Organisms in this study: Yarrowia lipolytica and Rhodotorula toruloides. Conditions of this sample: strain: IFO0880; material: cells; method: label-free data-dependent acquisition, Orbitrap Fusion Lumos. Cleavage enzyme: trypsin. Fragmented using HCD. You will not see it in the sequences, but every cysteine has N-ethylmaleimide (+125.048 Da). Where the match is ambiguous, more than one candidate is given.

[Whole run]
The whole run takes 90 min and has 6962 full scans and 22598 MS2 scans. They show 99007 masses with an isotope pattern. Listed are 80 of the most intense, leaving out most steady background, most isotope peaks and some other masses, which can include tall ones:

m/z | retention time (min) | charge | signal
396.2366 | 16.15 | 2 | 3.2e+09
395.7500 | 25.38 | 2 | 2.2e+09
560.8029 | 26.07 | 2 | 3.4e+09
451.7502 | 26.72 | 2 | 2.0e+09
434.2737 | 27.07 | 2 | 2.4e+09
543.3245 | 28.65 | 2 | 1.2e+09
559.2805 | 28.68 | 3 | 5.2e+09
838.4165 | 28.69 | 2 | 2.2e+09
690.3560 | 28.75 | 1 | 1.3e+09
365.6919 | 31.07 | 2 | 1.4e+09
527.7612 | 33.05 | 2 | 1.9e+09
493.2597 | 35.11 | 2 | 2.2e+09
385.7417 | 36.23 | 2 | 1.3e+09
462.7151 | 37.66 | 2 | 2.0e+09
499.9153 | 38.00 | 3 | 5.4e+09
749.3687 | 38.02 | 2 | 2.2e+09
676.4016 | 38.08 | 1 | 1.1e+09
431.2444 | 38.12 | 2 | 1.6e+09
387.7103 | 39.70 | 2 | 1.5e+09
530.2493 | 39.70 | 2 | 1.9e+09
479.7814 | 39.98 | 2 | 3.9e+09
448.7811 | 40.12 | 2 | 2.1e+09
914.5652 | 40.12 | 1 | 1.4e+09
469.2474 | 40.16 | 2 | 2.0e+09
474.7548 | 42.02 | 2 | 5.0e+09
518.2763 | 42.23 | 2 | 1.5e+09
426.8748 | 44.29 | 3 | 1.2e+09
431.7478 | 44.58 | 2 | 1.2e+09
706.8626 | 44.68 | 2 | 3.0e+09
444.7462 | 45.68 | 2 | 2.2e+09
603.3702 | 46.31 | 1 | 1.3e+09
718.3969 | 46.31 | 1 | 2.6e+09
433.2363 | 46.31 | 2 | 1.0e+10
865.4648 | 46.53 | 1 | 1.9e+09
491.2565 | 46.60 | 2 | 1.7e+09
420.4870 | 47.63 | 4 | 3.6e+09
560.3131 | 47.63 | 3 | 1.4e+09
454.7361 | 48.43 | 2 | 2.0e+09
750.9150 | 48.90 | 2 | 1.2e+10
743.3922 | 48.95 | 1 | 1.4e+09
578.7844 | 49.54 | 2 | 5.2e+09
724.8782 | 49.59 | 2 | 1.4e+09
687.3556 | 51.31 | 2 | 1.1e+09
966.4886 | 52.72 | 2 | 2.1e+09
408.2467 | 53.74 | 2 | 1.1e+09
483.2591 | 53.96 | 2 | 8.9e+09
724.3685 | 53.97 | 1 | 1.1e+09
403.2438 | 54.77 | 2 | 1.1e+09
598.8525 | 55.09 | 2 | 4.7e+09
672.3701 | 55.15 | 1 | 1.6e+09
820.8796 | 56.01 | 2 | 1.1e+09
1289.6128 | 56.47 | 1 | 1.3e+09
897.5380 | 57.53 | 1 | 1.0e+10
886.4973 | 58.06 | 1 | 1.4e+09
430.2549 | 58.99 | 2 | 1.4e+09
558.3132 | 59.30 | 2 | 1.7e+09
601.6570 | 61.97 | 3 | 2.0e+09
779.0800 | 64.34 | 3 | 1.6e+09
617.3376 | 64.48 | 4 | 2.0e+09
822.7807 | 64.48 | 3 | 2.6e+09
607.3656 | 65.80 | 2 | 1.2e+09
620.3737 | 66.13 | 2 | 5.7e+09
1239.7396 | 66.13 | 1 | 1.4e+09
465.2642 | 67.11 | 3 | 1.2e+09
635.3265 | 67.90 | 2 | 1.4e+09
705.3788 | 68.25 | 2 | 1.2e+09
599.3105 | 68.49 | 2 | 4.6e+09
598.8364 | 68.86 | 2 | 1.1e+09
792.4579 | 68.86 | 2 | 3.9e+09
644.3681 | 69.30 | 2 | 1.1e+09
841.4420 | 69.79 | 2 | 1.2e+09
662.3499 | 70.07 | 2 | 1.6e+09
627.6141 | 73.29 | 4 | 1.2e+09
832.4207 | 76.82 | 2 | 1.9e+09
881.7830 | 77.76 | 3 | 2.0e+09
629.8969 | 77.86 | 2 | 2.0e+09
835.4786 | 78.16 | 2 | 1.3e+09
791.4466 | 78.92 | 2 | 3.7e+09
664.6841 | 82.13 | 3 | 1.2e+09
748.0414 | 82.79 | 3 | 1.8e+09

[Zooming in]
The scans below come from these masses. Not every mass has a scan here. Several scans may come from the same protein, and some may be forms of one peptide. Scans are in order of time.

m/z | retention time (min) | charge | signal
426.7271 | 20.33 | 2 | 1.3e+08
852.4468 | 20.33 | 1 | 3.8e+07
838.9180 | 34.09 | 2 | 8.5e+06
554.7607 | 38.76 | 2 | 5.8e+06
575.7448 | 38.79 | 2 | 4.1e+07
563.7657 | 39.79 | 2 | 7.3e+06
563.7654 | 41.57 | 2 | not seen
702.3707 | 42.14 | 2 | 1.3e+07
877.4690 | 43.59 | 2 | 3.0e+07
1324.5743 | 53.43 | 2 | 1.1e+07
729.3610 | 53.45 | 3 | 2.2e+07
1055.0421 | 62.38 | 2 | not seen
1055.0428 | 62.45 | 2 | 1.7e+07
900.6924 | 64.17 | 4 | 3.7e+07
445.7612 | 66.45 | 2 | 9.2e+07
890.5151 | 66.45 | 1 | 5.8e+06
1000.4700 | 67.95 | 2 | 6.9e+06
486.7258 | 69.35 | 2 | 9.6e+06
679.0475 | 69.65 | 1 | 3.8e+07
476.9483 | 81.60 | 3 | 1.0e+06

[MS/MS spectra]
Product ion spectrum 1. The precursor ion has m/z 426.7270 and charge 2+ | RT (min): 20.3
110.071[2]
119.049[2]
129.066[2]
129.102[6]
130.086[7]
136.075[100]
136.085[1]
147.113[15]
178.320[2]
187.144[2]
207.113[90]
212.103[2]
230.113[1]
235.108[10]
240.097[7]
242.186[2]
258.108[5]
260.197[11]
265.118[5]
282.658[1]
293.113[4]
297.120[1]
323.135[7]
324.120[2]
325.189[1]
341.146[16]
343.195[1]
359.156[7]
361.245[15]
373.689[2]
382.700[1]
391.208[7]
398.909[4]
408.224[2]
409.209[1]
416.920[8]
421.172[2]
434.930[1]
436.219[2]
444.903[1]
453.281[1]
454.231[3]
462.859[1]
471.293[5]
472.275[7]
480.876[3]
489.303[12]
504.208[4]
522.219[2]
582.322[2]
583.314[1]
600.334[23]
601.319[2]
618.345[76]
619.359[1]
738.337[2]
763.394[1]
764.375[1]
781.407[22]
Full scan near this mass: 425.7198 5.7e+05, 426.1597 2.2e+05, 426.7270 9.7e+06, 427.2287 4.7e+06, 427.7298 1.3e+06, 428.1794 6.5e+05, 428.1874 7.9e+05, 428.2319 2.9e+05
Candidate: AYEQTLK
Reliability: 0.98
From: Glycolipid transfer protein domain-containing protein (AAT19DRAFT_13578, A0A2T0ABY6)
Identified fragments: 147.113: y1, 260.197: y2, 361.245: y3, 489.303: y4, 618.345: y5, 781.407: y6, 391.208: y6²⁺, 235.108: b2, 129.102: y1-H2O, 130.086: y1-NH3, 242.186: y2-H2O, 471.293: y4-H2O, 472.275: y4-NH3, 600.334: y5-H2O, 601.319: y5-NH3, 763.394: y6-H2O, 764.375: y6-NH3, 207.113: a2, 212.103: internal QT-H2O, 230.113: internal QT, 240.097: internal EQ-H2O, 258.108: internal EQ, 265.118: internal YE-CO, 293.113: internal YE, 325.189: internal QTL-H2O, 341.146: internal EQT-H2O, 343.195: internal QTL, 359.156: internal EQT, 421.172: internal YEQ, 522.219: internal YEQT, 136.075: imm Y

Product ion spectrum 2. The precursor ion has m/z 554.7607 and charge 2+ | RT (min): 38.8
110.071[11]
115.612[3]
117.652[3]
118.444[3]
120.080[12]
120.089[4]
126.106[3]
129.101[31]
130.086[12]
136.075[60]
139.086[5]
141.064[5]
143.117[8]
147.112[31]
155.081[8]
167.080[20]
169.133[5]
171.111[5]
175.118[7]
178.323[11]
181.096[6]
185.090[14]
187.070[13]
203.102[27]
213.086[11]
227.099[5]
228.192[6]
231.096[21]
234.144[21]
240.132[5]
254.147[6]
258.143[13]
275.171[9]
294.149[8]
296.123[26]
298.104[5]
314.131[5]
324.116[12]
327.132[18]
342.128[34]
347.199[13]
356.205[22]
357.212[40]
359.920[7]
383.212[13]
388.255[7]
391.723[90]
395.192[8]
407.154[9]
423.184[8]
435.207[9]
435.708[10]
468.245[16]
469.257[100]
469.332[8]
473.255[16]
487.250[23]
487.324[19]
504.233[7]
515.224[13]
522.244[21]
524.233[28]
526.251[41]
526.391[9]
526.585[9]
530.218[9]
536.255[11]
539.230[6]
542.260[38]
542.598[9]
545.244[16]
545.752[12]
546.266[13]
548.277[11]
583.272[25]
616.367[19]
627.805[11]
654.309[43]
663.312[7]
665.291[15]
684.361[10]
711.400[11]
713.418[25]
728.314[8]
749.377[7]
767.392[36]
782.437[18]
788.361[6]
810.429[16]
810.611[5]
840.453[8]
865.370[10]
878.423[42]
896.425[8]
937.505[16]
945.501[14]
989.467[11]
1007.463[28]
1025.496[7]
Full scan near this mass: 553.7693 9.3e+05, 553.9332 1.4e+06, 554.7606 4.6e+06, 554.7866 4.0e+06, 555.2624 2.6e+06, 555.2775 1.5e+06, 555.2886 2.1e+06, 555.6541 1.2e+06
Candidate: TEE[-18.0106]LADSFSK
Reliability: 0.90
From: Glycolipid transfer protein domain-containing protein (AAT19DRAFT_13578, A0A2T0ABY6)
Identified fragments: 147.112: y1, 234.144: y2, 468.245: y4, 583.272: y5, 654.309: y6, 767.392: y7, 878.423: y8, 1007.463: y9, 504.233: y9²⁺, 231.096: b2, 342.128: b3, 526.251: b5, 728.314: b7, 129.101: y1-H2O, 130.086: y1-NH3, 749.377: y7-H2O, 989.467: y9-H2O, 213.086: b2-H2O, 324.116: b3-H2O, 203.102: a2, 314.131: a3, 545.752: p-H2O²⁺, 120.080: imm F

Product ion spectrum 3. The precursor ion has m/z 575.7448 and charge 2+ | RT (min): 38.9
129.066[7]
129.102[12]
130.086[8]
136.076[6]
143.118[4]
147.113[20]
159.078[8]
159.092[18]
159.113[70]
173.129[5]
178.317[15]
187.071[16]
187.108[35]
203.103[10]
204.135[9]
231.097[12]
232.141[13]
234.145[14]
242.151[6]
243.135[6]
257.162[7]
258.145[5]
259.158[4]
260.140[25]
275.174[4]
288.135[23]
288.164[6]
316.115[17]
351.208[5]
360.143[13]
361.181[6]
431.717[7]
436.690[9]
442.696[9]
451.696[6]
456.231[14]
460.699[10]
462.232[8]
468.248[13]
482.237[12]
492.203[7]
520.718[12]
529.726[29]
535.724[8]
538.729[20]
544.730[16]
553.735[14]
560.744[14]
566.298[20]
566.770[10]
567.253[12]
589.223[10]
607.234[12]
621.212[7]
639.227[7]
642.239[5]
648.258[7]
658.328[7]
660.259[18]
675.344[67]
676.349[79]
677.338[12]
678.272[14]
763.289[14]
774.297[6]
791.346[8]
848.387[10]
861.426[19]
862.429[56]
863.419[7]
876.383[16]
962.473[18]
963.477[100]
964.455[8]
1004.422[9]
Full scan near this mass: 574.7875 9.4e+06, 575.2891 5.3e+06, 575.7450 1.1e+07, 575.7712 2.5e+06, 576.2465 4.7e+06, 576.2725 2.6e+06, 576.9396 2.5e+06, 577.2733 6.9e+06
Candidate: TEELADSFSK, carrying an aluminium ion in place of three protons (+23.958 Da) at an undetermined site
Reliability: 0.40
From: Glycolipid transfer protein domain-containing protein (AAT19DRAFT_13578, A0A2T0ABY6), if the peptide is right
Identified fragments: 147.113: y1, 234.145: y2, 468.248: y4, 607.234: y5, 678.272: y6, 791.346: y7, 460.699: y8²⁺, 231.097: b2, 360.143: b3, 129.102: y1-H2O, 130.086: y1-NH3, 589.223: y5-H2O, 660.259: y6-H2O, 451.696: y8-H2O²⁺, 203.103: a2

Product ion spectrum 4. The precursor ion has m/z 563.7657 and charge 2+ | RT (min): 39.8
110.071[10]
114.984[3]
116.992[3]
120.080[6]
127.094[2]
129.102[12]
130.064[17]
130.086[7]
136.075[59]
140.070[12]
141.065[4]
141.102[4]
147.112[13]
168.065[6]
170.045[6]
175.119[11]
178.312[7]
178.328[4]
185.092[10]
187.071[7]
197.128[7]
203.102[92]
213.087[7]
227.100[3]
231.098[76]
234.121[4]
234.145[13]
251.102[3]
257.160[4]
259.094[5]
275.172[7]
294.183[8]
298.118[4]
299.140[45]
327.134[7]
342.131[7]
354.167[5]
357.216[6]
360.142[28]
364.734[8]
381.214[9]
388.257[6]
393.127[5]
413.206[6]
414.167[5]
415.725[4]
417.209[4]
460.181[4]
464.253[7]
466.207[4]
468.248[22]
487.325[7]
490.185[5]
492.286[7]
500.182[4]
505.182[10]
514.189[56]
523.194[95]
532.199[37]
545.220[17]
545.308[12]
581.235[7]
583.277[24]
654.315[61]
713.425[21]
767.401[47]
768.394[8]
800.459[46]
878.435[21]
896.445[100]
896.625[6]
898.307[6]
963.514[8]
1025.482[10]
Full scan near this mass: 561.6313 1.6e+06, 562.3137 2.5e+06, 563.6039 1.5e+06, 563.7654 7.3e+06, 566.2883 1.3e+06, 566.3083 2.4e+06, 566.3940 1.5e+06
Relative to scan 2, this peptide measures about 18.01 Da heavier. Recurring here: scan 2's b2, y1, y2, y4, y5, y6 and y7. Moved by the same mass: that scan's b3 to 360.142, y8 to 896.445, y9 to 1025.482.
Candidate: TEELADSFSK
Reliability: 0.99
From: Glycolipid transfer protein domain-containing protein (AAT19DRAFT_13578, A0A2T0ABY6)
Identified fragments: 147.112: y1, 234.145: y2, 381.214: y3, 468.248: y4, 583.277: y5, 654.315: y6, 767.401: y7, 896.445: y8, 1025.482: y9, 231.098: b2, 360.142: b3, 129.102: y1-H2O, 130.086: y1-NH3, 878.435: y8-H2O, 213.087: b2-H2O, 342.131: b3-H2O, 203.102: a2, 187.071: internal AD, 259.094: internal EE, 120.080: imm F

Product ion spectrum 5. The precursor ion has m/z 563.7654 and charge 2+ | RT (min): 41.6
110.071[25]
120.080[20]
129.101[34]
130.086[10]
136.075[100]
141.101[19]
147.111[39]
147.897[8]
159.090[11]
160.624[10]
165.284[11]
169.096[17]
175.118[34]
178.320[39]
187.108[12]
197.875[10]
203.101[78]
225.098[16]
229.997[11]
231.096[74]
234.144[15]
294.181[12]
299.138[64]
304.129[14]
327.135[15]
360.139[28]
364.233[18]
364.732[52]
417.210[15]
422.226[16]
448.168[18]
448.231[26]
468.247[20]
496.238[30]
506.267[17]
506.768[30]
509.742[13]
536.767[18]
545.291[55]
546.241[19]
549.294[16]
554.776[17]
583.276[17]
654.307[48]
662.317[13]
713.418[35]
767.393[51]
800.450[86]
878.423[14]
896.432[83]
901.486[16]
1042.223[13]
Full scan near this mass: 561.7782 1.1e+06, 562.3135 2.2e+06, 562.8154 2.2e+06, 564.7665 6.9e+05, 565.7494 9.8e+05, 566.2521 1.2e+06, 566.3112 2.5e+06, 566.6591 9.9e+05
Same precursor as scan 4, but 2 min later. The peaks in common include that scan's b3, y1, y2, y4, y5, y6, y7 and y8.
Candidate: TEELADSFSK
Reliability: 0.99
From: Glycolipid transfer protein domain-containing protein (AAT19DRAFT_13578, A0A2T0ABY6)
Identified fragments: 147.111: y1, 234.144: y2, 468.247: y4, 583.276: y5, 654.307: y6, 767.393: y7, 896.432: y8, 231.096: b2, 360.139: b3, 129.101: y1-H2O, 130.086: y1-NH3, 878.423: y8-H2O, 203.101: a2, 120.080: imm F

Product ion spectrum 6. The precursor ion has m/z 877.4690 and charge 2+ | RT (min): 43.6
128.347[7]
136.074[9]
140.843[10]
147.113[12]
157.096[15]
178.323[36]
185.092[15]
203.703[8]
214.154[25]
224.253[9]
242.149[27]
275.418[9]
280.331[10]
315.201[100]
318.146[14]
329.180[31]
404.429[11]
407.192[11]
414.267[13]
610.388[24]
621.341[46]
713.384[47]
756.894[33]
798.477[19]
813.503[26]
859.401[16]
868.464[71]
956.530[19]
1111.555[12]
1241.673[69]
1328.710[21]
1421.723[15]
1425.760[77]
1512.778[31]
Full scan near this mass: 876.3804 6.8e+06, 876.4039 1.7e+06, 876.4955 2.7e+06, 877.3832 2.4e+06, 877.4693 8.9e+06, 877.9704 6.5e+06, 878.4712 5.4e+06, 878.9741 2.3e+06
Candidate: QLSPSPSTSASTPVVPAK
Reliability: 0.99
From: Uncharacterized protein (FGENESH: predicted gene_3.542, A0A0K3CCE7)
Identified fragments: 147.113: y1, 315.201: y3, 414.267: y4, 610.388: y6, 798.477: y8, 956.530: y10, 1241.673: y13, 621.341: y13²⁺, 1328.710: y14, 1425.760: y15, 713.384: y15²⁺, 1512.778: y16, 756.894: y16²⁺, 242.149: b2, 329.180: b3, 1421.723: b15-H2O, 214.154: a2, 868.464: p-H2O²⁺, 157.096: internal SP-CO, 185.092: internal SP

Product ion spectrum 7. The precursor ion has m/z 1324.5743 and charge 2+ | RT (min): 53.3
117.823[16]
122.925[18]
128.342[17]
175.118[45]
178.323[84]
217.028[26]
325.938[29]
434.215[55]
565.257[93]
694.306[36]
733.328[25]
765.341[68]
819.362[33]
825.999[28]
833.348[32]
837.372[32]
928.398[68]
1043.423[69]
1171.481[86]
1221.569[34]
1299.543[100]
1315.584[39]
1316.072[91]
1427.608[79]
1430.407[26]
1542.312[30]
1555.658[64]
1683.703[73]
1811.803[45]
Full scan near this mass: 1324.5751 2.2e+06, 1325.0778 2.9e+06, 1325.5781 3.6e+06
Candidate: SGGAGGSYSLQQQQQQDYAEMMQR
Reliability: 0.99
From: RHTO0S12e05864g1_1 (RHTO0S_12e05864g, A0A061B9E5)
Identified fragments: 175.118: y1, 434.215: y3, 565.257: y4, 694.306: y5, 765.341: y6, 928.398: y7, 1043.423: y8, 1171.481: y9, 1299.543: y10, 1427.608: y11, 1555.658: y12, 1683.703: y13, 1811.803: y14, 837.372: b10, 1221.569: b13, 833.348: y13-H2O²⁺, 819.362: b10-H2O, 1315.584: p-H2O²⁺, 1316.072: p-NH3²⁺

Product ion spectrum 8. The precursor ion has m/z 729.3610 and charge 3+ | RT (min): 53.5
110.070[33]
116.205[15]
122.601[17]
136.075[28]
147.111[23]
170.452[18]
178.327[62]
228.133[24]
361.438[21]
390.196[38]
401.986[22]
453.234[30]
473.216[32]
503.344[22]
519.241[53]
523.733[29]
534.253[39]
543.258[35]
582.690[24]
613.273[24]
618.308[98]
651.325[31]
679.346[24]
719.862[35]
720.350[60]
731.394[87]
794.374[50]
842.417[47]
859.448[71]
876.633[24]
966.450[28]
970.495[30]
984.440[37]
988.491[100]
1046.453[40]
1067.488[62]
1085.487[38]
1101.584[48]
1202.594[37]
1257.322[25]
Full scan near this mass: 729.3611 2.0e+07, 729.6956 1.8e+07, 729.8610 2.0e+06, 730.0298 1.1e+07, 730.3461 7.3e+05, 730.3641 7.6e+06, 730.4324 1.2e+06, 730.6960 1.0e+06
Candidate: YTAHPAQSQTLEQLVENEK
Reliability: 0.99
From: Glycolipid transfer protein domain-containing protein (AAT19DRAFT_13578, A0A2T0ABY6)
Identified fragments: 147.111: y1, 390.196: y3, 519.241: y4, 618.308: y5, 731.394: y6, 859.448: y7, 988.491: y8, 1101.584: y9, 473.216: b4, 984.440: b9, 1085.487: b10, 543.258: b10²⁺, 842.417: y7-NH3, 970.495: y8-H2O, 966.450: b9-H2O, 1067.488: b10-H2O, 534.253: b10-H2O²⁺, 110.070: imm H, 136.075: imm Y

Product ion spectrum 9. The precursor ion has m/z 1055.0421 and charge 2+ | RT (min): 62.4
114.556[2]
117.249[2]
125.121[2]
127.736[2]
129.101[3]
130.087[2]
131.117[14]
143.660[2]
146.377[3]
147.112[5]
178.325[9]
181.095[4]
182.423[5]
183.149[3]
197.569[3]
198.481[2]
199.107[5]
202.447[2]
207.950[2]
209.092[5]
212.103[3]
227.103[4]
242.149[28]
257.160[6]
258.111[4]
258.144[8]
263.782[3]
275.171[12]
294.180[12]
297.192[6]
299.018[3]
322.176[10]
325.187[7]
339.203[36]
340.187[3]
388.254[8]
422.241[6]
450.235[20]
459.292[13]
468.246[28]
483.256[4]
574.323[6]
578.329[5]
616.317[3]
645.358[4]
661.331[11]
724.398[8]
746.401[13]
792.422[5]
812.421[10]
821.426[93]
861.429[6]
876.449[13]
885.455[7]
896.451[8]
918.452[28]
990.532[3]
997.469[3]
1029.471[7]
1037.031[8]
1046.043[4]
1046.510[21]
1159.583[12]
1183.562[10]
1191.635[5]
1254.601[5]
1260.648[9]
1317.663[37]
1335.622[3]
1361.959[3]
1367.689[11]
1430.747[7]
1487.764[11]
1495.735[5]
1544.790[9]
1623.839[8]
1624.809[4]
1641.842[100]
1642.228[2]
Candidate: EPLQPGGLGTLQGDTADAIQK
Reliability: 0.99
From: BY PROTMAP: gi|472584387|gb|EMS21981.1| transcription regulator [Rhodosporidium toruloides NP11] gi|647395276|emb|CDR36569.1| RHTO0S02e03906g1_1 [Rhodosporidium toruloides] (FGENESH: predicted gene_8.386, A0A0K3CJG5)
Identified fragments: 147.112: y1, 275.171: y2, 388.254: y3, 459.292: y4, 574.323: y5, 645.358: y6, 746.401: y7, 861.429: y8, 918.452: y9, 1046.510: y10, 1159.583: y11, 1260.648: y12, 1317.663: y13, 1430.747: y14, 1487.764: y15, 1544.790: y16, 1641.842: y17, 821.426: y17²⁺, 885.455: y18²⁺, 990.532: y20²⁺, 227.103: b2, 340.187: b3, 468.246: b4, 792.422: b8, 1191.635: b12, 129.101: y1-H2O, 130.087: y1-NH3, 257.160: y2-H2O, 258.144: y2-NH3, 1623.839: y17-H2O, 1624.809: y17-NH3, 812.421: y17-H2O²⁺, 876.449: y18-H2O²⁺, 209.092: b2-H2O, 322.176: b3-H2O, 450.235: b4-H2O, 661.331: b7-H2O, 199.107: a2, 1046.043: p-H2O²⁺, 212.103: internal PGG, 242.149: internal LQ, 325.187: internal PGGL, 339.203: internal PLQ, 483.256: internal PGGLGT

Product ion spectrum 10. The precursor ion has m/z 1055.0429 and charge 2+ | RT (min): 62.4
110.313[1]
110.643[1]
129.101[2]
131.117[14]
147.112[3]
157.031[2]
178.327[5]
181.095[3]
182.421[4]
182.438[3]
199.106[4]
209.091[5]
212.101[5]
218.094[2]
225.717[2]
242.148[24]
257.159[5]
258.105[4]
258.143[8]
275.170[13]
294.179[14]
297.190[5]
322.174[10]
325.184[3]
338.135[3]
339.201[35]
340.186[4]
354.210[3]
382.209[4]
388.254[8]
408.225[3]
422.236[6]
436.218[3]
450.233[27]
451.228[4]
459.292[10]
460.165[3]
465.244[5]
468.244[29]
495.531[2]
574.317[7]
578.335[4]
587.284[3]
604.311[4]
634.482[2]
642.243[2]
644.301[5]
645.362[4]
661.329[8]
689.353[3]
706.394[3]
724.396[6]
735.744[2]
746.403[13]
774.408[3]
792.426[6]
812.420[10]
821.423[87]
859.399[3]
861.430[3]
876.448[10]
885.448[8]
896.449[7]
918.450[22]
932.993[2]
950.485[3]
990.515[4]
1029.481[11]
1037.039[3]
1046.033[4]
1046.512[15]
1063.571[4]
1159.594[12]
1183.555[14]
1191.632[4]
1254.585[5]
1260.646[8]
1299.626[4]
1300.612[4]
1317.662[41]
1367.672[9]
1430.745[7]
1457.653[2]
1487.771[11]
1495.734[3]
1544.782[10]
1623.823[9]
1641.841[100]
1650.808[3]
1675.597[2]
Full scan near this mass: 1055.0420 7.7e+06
The same precursor as scan 9 and at about the same time. Recurring here: that scan's y13, y14, y15, y16, y17, y17²⁺, y18²⁺ and y20²⁺.
Candidate: EPLQPGGLGTLQGDTADAIQK
Reliability: 0.99
From: BY PROTMAP: gi|472584387|gb|EMS21981.1| transcription regulator [Rhodosporidium toruloides NP11] gi|647395276|emb|CDR36569.1| RHTO0S02e03906g1_1 [Rhodosporidium toruloides] (FGENESH: predicted gene_8.386, A0A0K3CJG5)
Identified fragments: 147.112: y1, 275.170: y2, 388.254: y3, 459.292: y4, 574.317: y5, 645.362: y6, 746.403: y7, 861.430: y8, 918.450: y9, 1046.512: y10, 1159.594: y11, 1260.646: y12, 1317.662: y13, 1430.745: y14, 1487.771: y15, 1544.782: y16, 1641.841: y17, 821.423: y17²⁺, 885.448: y18²⁺, 990.515: y20²⁺, 340.186: b3, 468.244: b4, 792.426: b8, 950.485: b10, 1063.571: b11, 1191.632: b12, 1650.808: b17, 129.101: y1-H2O, 257.159: y2-H2O, 258.143: y2-NH3, 1029.481: y10-NH3, 1623.823: y17-H2O, 812.420: y17-H2O²⁺, 876.448: y18-H2O²⁺, 932.993: y19-H2O²⁺, 209.091: b2-H2O, 322.174: b3-H2O, 450.233: b4-H2O, 604.311: b6-H2O, 661.329: b7-H2O, 774.408: b8-H2O, 199.106: a2, 1046.033: p-H2O²⁺, 212.101: internal PGG, 242.148: internal LQ, 258.105: internal ADA, 325.184: internal PGGL, 339.201: internal PLQ, 382.209: internal PGGLG

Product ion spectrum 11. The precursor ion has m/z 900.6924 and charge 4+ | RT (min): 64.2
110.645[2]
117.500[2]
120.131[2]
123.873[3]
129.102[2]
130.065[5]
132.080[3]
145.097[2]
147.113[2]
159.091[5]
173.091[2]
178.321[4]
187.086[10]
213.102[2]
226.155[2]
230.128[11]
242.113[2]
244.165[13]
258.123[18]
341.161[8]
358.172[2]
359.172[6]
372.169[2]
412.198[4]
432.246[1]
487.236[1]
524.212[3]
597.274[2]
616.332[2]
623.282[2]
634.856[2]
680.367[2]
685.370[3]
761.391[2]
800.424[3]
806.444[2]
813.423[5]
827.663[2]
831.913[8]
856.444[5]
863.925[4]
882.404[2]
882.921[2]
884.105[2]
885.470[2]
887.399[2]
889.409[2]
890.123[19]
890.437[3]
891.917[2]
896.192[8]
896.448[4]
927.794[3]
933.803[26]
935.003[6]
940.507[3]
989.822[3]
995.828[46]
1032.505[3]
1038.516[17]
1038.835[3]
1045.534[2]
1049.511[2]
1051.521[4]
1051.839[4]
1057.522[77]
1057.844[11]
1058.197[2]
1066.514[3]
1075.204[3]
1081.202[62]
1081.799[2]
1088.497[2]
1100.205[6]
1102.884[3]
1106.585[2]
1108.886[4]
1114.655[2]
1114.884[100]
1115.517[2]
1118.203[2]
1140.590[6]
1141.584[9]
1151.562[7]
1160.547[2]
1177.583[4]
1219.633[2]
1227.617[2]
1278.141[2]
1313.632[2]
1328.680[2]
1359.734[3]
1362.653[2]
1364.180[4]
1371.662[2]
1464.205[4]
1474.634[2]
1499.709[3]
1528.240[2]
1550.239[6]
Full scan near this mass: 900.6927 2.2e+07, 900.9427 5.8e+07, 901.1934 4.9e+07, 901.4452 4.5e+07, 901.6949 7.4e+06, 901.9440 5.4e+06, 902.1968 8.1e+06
Candidate: AWTAGQWMTERPGGSDVGLTETTARPLNPSSTPK
Reliability: 0.99
From: Acyl-CoA dehydrogenase/oxidase, N-terminal and middle domain-containing protein (FGENESH: predicted gene_1.710, A0A0K3C5B5)
Identified fragments: 147.113: y1, 244.165: y2, 432.246: y4, 616.332: y6, 940.507: y9, 634.856: y12²⁺, 685.370: y13²⁺, 800.424: y15²⁺, 885.470: y17²⁺, 935.003: y18²⁺, 1141.584: y23²⁺, 761.391: y23³⁺, 1219.633: y24²⁺, 813.423: y24³⁺, 856.444: y25³⁺, 890.123: y26³⁺, 933.803: y27³⁺, 995.828: y28³⁺, 1038.516: y29³⁺, 1057.522: y30³⁺, 1081.202: y31³⁺, 1114.884: y32³⁺, 258.123: b2, 359.172: b3, 487.236: b5, 129.102: y1-H2O, 226.155: y2-H2O, 341.161: b3-H2O, 412.198: b4-H2O, 597.274: b6-H2O, 230.128: a2, 896.192: p-H2O⁴⁺, 145.097: internal TA-CO, 173.091: internal TA, 358.172: internal TAGQ, 372.169: internal GQW, 159.091: imm W, 896.448: p-H2O⁴⁺+i

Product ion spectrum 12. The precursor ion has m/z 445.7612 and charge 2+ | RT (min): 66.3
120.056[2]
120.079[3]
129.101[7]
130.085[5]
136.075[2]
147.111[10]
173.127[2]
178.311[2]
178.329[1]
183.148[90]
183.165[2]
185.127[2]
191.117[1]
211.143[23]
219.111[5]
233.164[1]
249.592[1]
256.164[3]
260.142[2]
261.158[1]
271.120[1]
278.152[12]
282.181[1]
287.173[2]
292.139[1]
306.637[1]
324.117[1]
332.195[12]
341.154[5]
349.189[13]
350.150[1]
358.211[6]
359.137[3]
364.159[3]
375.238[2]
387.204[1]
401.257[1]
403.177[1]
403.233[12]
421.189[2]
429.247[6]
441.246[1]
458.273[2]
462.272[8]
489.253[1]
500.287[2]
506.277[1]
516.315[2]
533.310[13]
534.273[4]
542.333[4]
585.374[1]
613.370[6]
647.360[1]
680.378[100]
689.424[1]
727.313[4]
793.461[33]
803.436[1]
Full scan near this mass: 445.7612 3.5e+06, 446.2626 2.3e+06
Candidate: PIFALAMK
Reliability: 0.99
From: Glycolipid transfer protein domain-containing protein (AAT19DRAFT_13578, A0A2T0ABY6)
Identified fragments: 147.111: y1, 278.152: y2, 349.189: y3, 462.272: y4, 533.310: y5, 680.378: y6, 793.461: y7, 211.143: b2, 358.211: b3, 429.247: b4, 542.333: b5, 613.370: b6, 129.101: y1-H2O, 130.085: y1-NH3, 260.142: y2-H2O, 183.148: a2, 585.374: a6, 185.127: internal AL, 191.117: internal FA-CO, 219.111: internal FA, 233.164: internal IF-CO, 256.164: internal ALA, 261.158: internal IF, 332.195: internal IFA, 387.204: internal ALAM, 403.233: internal FALA, 120.079: imm F

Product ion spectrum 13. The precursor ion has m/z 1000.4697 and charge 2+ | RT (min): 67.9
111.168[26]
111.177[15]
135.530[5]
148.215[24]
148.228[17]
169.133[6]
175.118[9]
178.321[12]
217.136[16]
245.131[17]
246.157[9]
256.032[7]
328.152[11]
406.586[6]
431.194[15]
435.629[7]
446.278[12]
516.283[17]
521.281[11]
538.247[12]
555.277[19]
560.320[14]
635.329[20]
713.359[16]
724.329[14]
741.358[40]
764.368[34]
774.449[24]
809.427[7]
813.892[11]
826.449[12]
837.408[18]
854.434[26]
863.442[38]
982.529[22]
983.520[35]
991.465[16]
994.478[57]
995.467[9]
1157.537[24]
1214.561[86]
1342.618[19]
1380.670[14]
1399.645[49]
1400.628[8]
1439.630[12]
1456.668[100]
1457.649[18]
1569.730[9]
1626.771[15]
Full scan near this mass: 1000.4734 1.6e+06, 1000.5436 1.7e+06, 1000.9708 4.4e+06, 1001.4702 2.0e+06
Candidate: LMEGLGGQGYMVENQFAR
Reliability: 0.99
From: Acyl-CoA dehydrogenase/oxidase, N-terminal and middle domain-containing protein (FGENESH: predicted gene_1.710, A0A0K3C5B5)
Identified fragments: 175.118: y1, 246.157: y2, 521.281: y4, 635.329: y5, 764.368: y6, 863.442: y7, 994.478: y8, 1157.537: y9, 1214.561: y10, 1342.618: y11, 1399.645: y12, 1456.668: y13, 1569.730: y14, 1626.771: y15, 813.892: y15²⁺, 245.131: b2, 431.194: b4, 1439.630: y13-NH3, 217.136: a2, 991.465: p-H2O²⁺

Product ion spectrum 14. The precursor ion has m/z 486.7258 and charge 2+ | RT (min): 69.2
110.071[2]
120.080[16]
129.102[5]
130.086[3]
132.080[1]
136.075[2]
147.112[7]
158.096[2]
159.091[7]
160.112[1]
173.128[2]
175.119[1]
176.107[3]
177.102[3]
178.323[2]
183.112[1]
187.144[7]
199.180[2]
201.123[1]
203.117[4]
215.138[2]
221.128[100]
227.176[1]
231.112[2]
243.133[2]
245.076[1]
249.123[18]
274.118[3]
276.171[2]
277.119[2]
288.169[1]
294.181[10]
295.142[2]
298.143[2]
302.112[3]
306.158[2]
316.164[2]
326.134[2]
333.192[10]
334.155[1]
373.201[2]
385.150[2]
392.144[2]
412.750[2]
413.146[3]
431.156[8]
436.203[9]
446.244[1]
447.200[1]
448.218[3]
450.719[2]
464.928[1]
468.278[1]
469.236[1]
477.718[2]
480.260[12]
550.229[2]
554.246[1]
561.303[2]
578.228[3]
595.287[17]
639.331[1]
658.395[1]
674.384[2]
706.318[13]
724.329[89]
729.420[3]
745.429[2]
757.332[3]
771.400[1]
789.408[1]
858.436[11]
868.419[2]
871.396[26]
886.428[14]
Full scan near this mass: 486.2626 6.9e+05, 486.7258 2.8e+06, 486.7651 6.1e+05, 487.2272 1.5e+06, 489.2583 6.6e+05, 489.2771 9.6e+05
Candidate: TFEDWFK
Reliability: 0.99
From: CBF/Mak21 family-domain containing protein (AAT19DRAFT_12600, A0A2T0AGQ8)
Identified fragments: 147.112: y1, 294.181: y2, 480.260: y3, 595.287: y4, 724.329: y5, 871.396: y6, 436.203: y6²⁺, 249.123: b2, 129.102: y1-H2O, 130.086: y1-NH3, 276.171: y2-H2O, 706.318: y5-H2O, 231.112: b2-H2O, 221.128: a2, 477.718: p-H2O²⁺, 245.076: internal ED, 274.118: internal DW-CO, 277.119: internal FE, 302.112: internal DW, 306.158: internal WF-CO, 334.155: internal WF, 392.144: internal FED, 413.146: internal EDW-H2O, 431.156: internal EDW, 578.228: internal FEDW, 120.080: imm F, 159.091: imm W

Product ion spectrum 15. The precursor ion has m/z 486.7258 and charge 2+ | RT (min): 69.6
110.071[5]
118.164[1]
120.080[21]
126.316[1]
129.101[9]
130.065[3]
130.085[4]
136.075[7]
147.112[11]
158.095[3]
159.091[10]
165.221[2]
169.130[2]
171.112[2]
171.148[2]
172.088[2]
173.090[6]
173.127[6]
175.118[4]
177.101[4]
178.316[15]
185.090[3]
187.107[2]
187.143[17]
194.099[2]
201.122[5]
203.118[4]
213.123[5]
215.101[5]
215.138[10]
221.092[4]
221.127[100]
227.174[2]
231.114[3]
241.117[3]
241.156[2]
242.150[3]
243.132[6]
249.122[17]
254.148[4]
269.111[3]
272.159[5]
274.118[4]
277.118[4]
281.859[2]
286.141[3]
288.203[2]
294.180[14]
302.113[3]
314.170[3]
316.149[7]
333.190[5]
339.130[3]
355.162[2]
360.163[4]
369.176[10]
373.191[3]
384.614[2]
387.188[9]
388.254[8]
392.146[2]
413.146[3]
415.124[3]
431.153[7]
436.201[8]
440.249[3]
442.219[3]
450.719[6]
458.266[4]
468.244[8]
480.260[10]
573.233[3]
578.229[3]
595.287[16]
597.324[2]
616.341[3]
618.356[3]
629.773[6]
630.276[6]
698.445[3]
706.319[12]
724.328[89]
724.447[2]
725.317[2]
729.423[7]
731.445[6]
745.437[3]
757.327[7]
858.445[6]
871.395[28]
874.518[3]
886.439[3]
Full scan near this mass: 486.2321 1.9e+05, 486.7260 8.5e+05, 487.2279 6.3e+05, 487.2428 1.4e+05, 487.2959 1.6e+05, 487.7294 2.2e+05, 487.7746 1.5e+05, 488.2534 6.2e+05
The same precursor as scan 14 and at about the same time. Shared peaks include scan 14's b2, y1, y2, y3, y4, y5, y6 and y6²⁺.
Candidate: TFEDWFK
Reliability: 0.99
From: CBF/Mak21 family-domain containing protein (AAT19DRAFT_12600, A0A2T0AGQ8)
Identified fragments: 147.112: y1, 294.180: y2, 480.260: y3, 595.287: y4, 724.328: y5, 871.395: y6, 436.201: y6²⁺, 249.122: b2, 129.101: y1-H2O, 130.085: y1-NH3, 706.319: y5-H2O, 231.114: b2-H2O, 221.127: a2, 274.118: internal DW-CO, 277.118: internal FE, 302.113: internal DW, 392.146: internal FED, 413.146: internal EDW-H2O, 431.153: internal EDW, 120.080: imm F, 159.091: imm W

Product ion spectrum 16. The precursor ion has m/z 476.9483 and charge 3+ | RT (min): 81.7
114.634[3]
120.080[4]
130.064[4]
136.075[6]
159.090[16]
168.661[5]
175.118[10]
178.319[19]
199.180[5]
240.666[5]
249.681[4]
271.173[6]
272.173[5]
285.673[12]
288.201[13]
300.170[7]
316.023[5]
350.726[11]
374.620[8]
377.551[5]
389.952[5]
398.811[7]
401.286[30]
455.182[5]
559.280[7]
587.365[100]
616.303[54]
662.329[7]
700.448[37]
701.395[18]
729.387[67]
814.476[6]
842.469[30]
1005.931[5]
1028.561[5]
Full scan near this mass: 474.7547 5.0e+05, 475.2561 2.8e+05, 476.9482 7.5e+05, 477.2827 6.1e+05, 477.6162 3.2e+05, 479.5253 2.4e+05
Candidate: RTATEGLLWLLR
Reliability: 0.99
From: Glycolipid transfer protein domain-containing protein (AAT19DRAFT_13578, A0A2T0ABY6)
Identified fragments: 175.118: y1, 288.201: y2, 401.286: y3, 587.365: y4, 700.448: y5, 350.726: y5²⁺, 559.280: b5, 616.303: b6, 729.387: b7, 842.469: b8, 271.173: y2-NH3, 285.673: y4-NH3²⁺, 701.395: a7, 814.476: a8, 272.173: internal LW-CO, 300.170: internal LW, 159.090: imm W

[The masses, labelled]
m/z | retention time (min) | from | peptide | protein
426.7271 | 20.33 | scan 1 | AYEQTLK | Glycolipid transfer protein domain-containing protein (A0A2T0ABY6)
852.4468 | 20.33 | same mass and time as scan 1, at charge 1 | AYEQTLK | Glycolipid transfer protein domain-containing protein (A0A2T0ABY6)
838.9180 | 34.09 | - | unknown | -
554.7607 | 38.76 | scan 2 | TEE[-18.0106]LADSFSK | Glycolipid transfer protein domain-containing protein (A0A2T0ABY6)
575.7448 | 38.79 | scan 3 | TEELADSFSK plus an aluminium ion in place of three protons (+23.958 Da), site not determined (only a guess) | Glycolipid transfer protein domain-containing protein (A0A2T0ABY6), if the peptide is right
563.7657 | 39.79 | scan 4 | TEELADSFSK | Glycolipid transfer protein domain-containing protein (A0A2T0ABY6)
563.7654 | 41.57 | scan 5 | TEELADSFSK | Glycolipid transfer protein domain-containing protein (A0A2T0ABY6)
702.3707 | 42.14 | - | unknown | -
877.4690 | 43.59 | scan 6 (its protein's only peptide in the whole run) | QLSPSPSTSASTPVVPAK | Uncharacterized protein (A0A0K3CCE7) (rests on one peptide)
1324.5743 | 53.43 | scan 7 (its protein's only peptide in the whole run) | SGGAGGSYSLQQQQQQDYAEMMQR | RHTO0S12e05864g1_1 (A0A061B9E5) (rests on one peptide)
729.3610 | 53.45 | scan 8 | YTAHPAQSQTLEQLVENEK | Glycolipid transfer protein domain-containing protein (A0A2T0ABY6)
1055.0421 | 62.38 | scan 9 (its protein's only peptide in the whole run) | EPLQPGGLGTLQGDTADAIQK | BY PROTMAP: gi|472584387|gb|EMS21981.1| transcription regulator [Rhodosporidium toruloides NP11] gi|647395276|emb|CDR36569.1| RHTO0S02e03906g1_1 [Rhodosporidium toruloides] (A0A0K3CJG5) (rests on one peptide)
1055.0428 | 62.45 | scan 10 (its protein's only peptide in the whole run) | EPLQPGGLGTLQGDTADAIQK | BY PROTMAP: gi|472584387|gb|EMS21981.1| transcription regulator [Rhodosporidium toruloides NP11] gi|647395276|emb|CDR36569.1| RHTO0S02e03906g1_1 [Rhodosporidium toruloides] (A0A0K3CJG5) (rests on one peptide)
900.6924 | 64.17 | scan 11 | AWTAGQWMTERPGGSDVGLTETTARPLNPSSTPK | Acyl-CoA dehydrogenase/oxidase, N-terminal and middle domain-containing protein (A0A0K3C5B5)
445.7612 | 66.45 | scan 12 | PIFALAMK | Glycolipid transfer protein domain-containing protein (A0A2T0ABY6)
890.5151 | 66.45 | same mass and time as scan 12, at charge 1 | PIFALAMK | Glycolipid transfer protein domain-containing protein (A0A2T0ABY6)
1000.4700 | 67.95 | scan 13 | LMEGLGGQGYMVENQFAR | Acyl-CoA dehydrogenase/oxidase, N-terminal and middle domain-containing protein (A0A0K3C5B5)
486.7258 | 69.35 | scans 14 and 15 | TFEDWFK | CBF/Mak21 family-domain containing protein (A0A2T0AGQ8)
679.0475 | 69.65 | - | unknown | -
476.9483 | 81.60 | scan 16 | RTATEGLLWLLR | Glycolipid transfer protein domain-containing protein (A0A2T0ABY6)

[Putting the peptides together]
- Scans 1, 2, 4, 5, 8, 12 and 16: 5 peptides of Glycolipid transfer protein domain-containing protein (AAT19DRAFT_13578, A0A2T0ABY6). These scans cover residues 64-82, 87-98, 115-131 and 140-147 of its 197 residues. Scan 3 may belong here too.
- Scans 11 and 13: 2 peptides of Acyl-CoA dehydrogenase/oxidase, N-terminal and middle domain-containing protein (FGENESH: predicted gene_1.710, A0A0K3C5B5). These scans cover residues 173-206 and 410-427 of its 599 residues.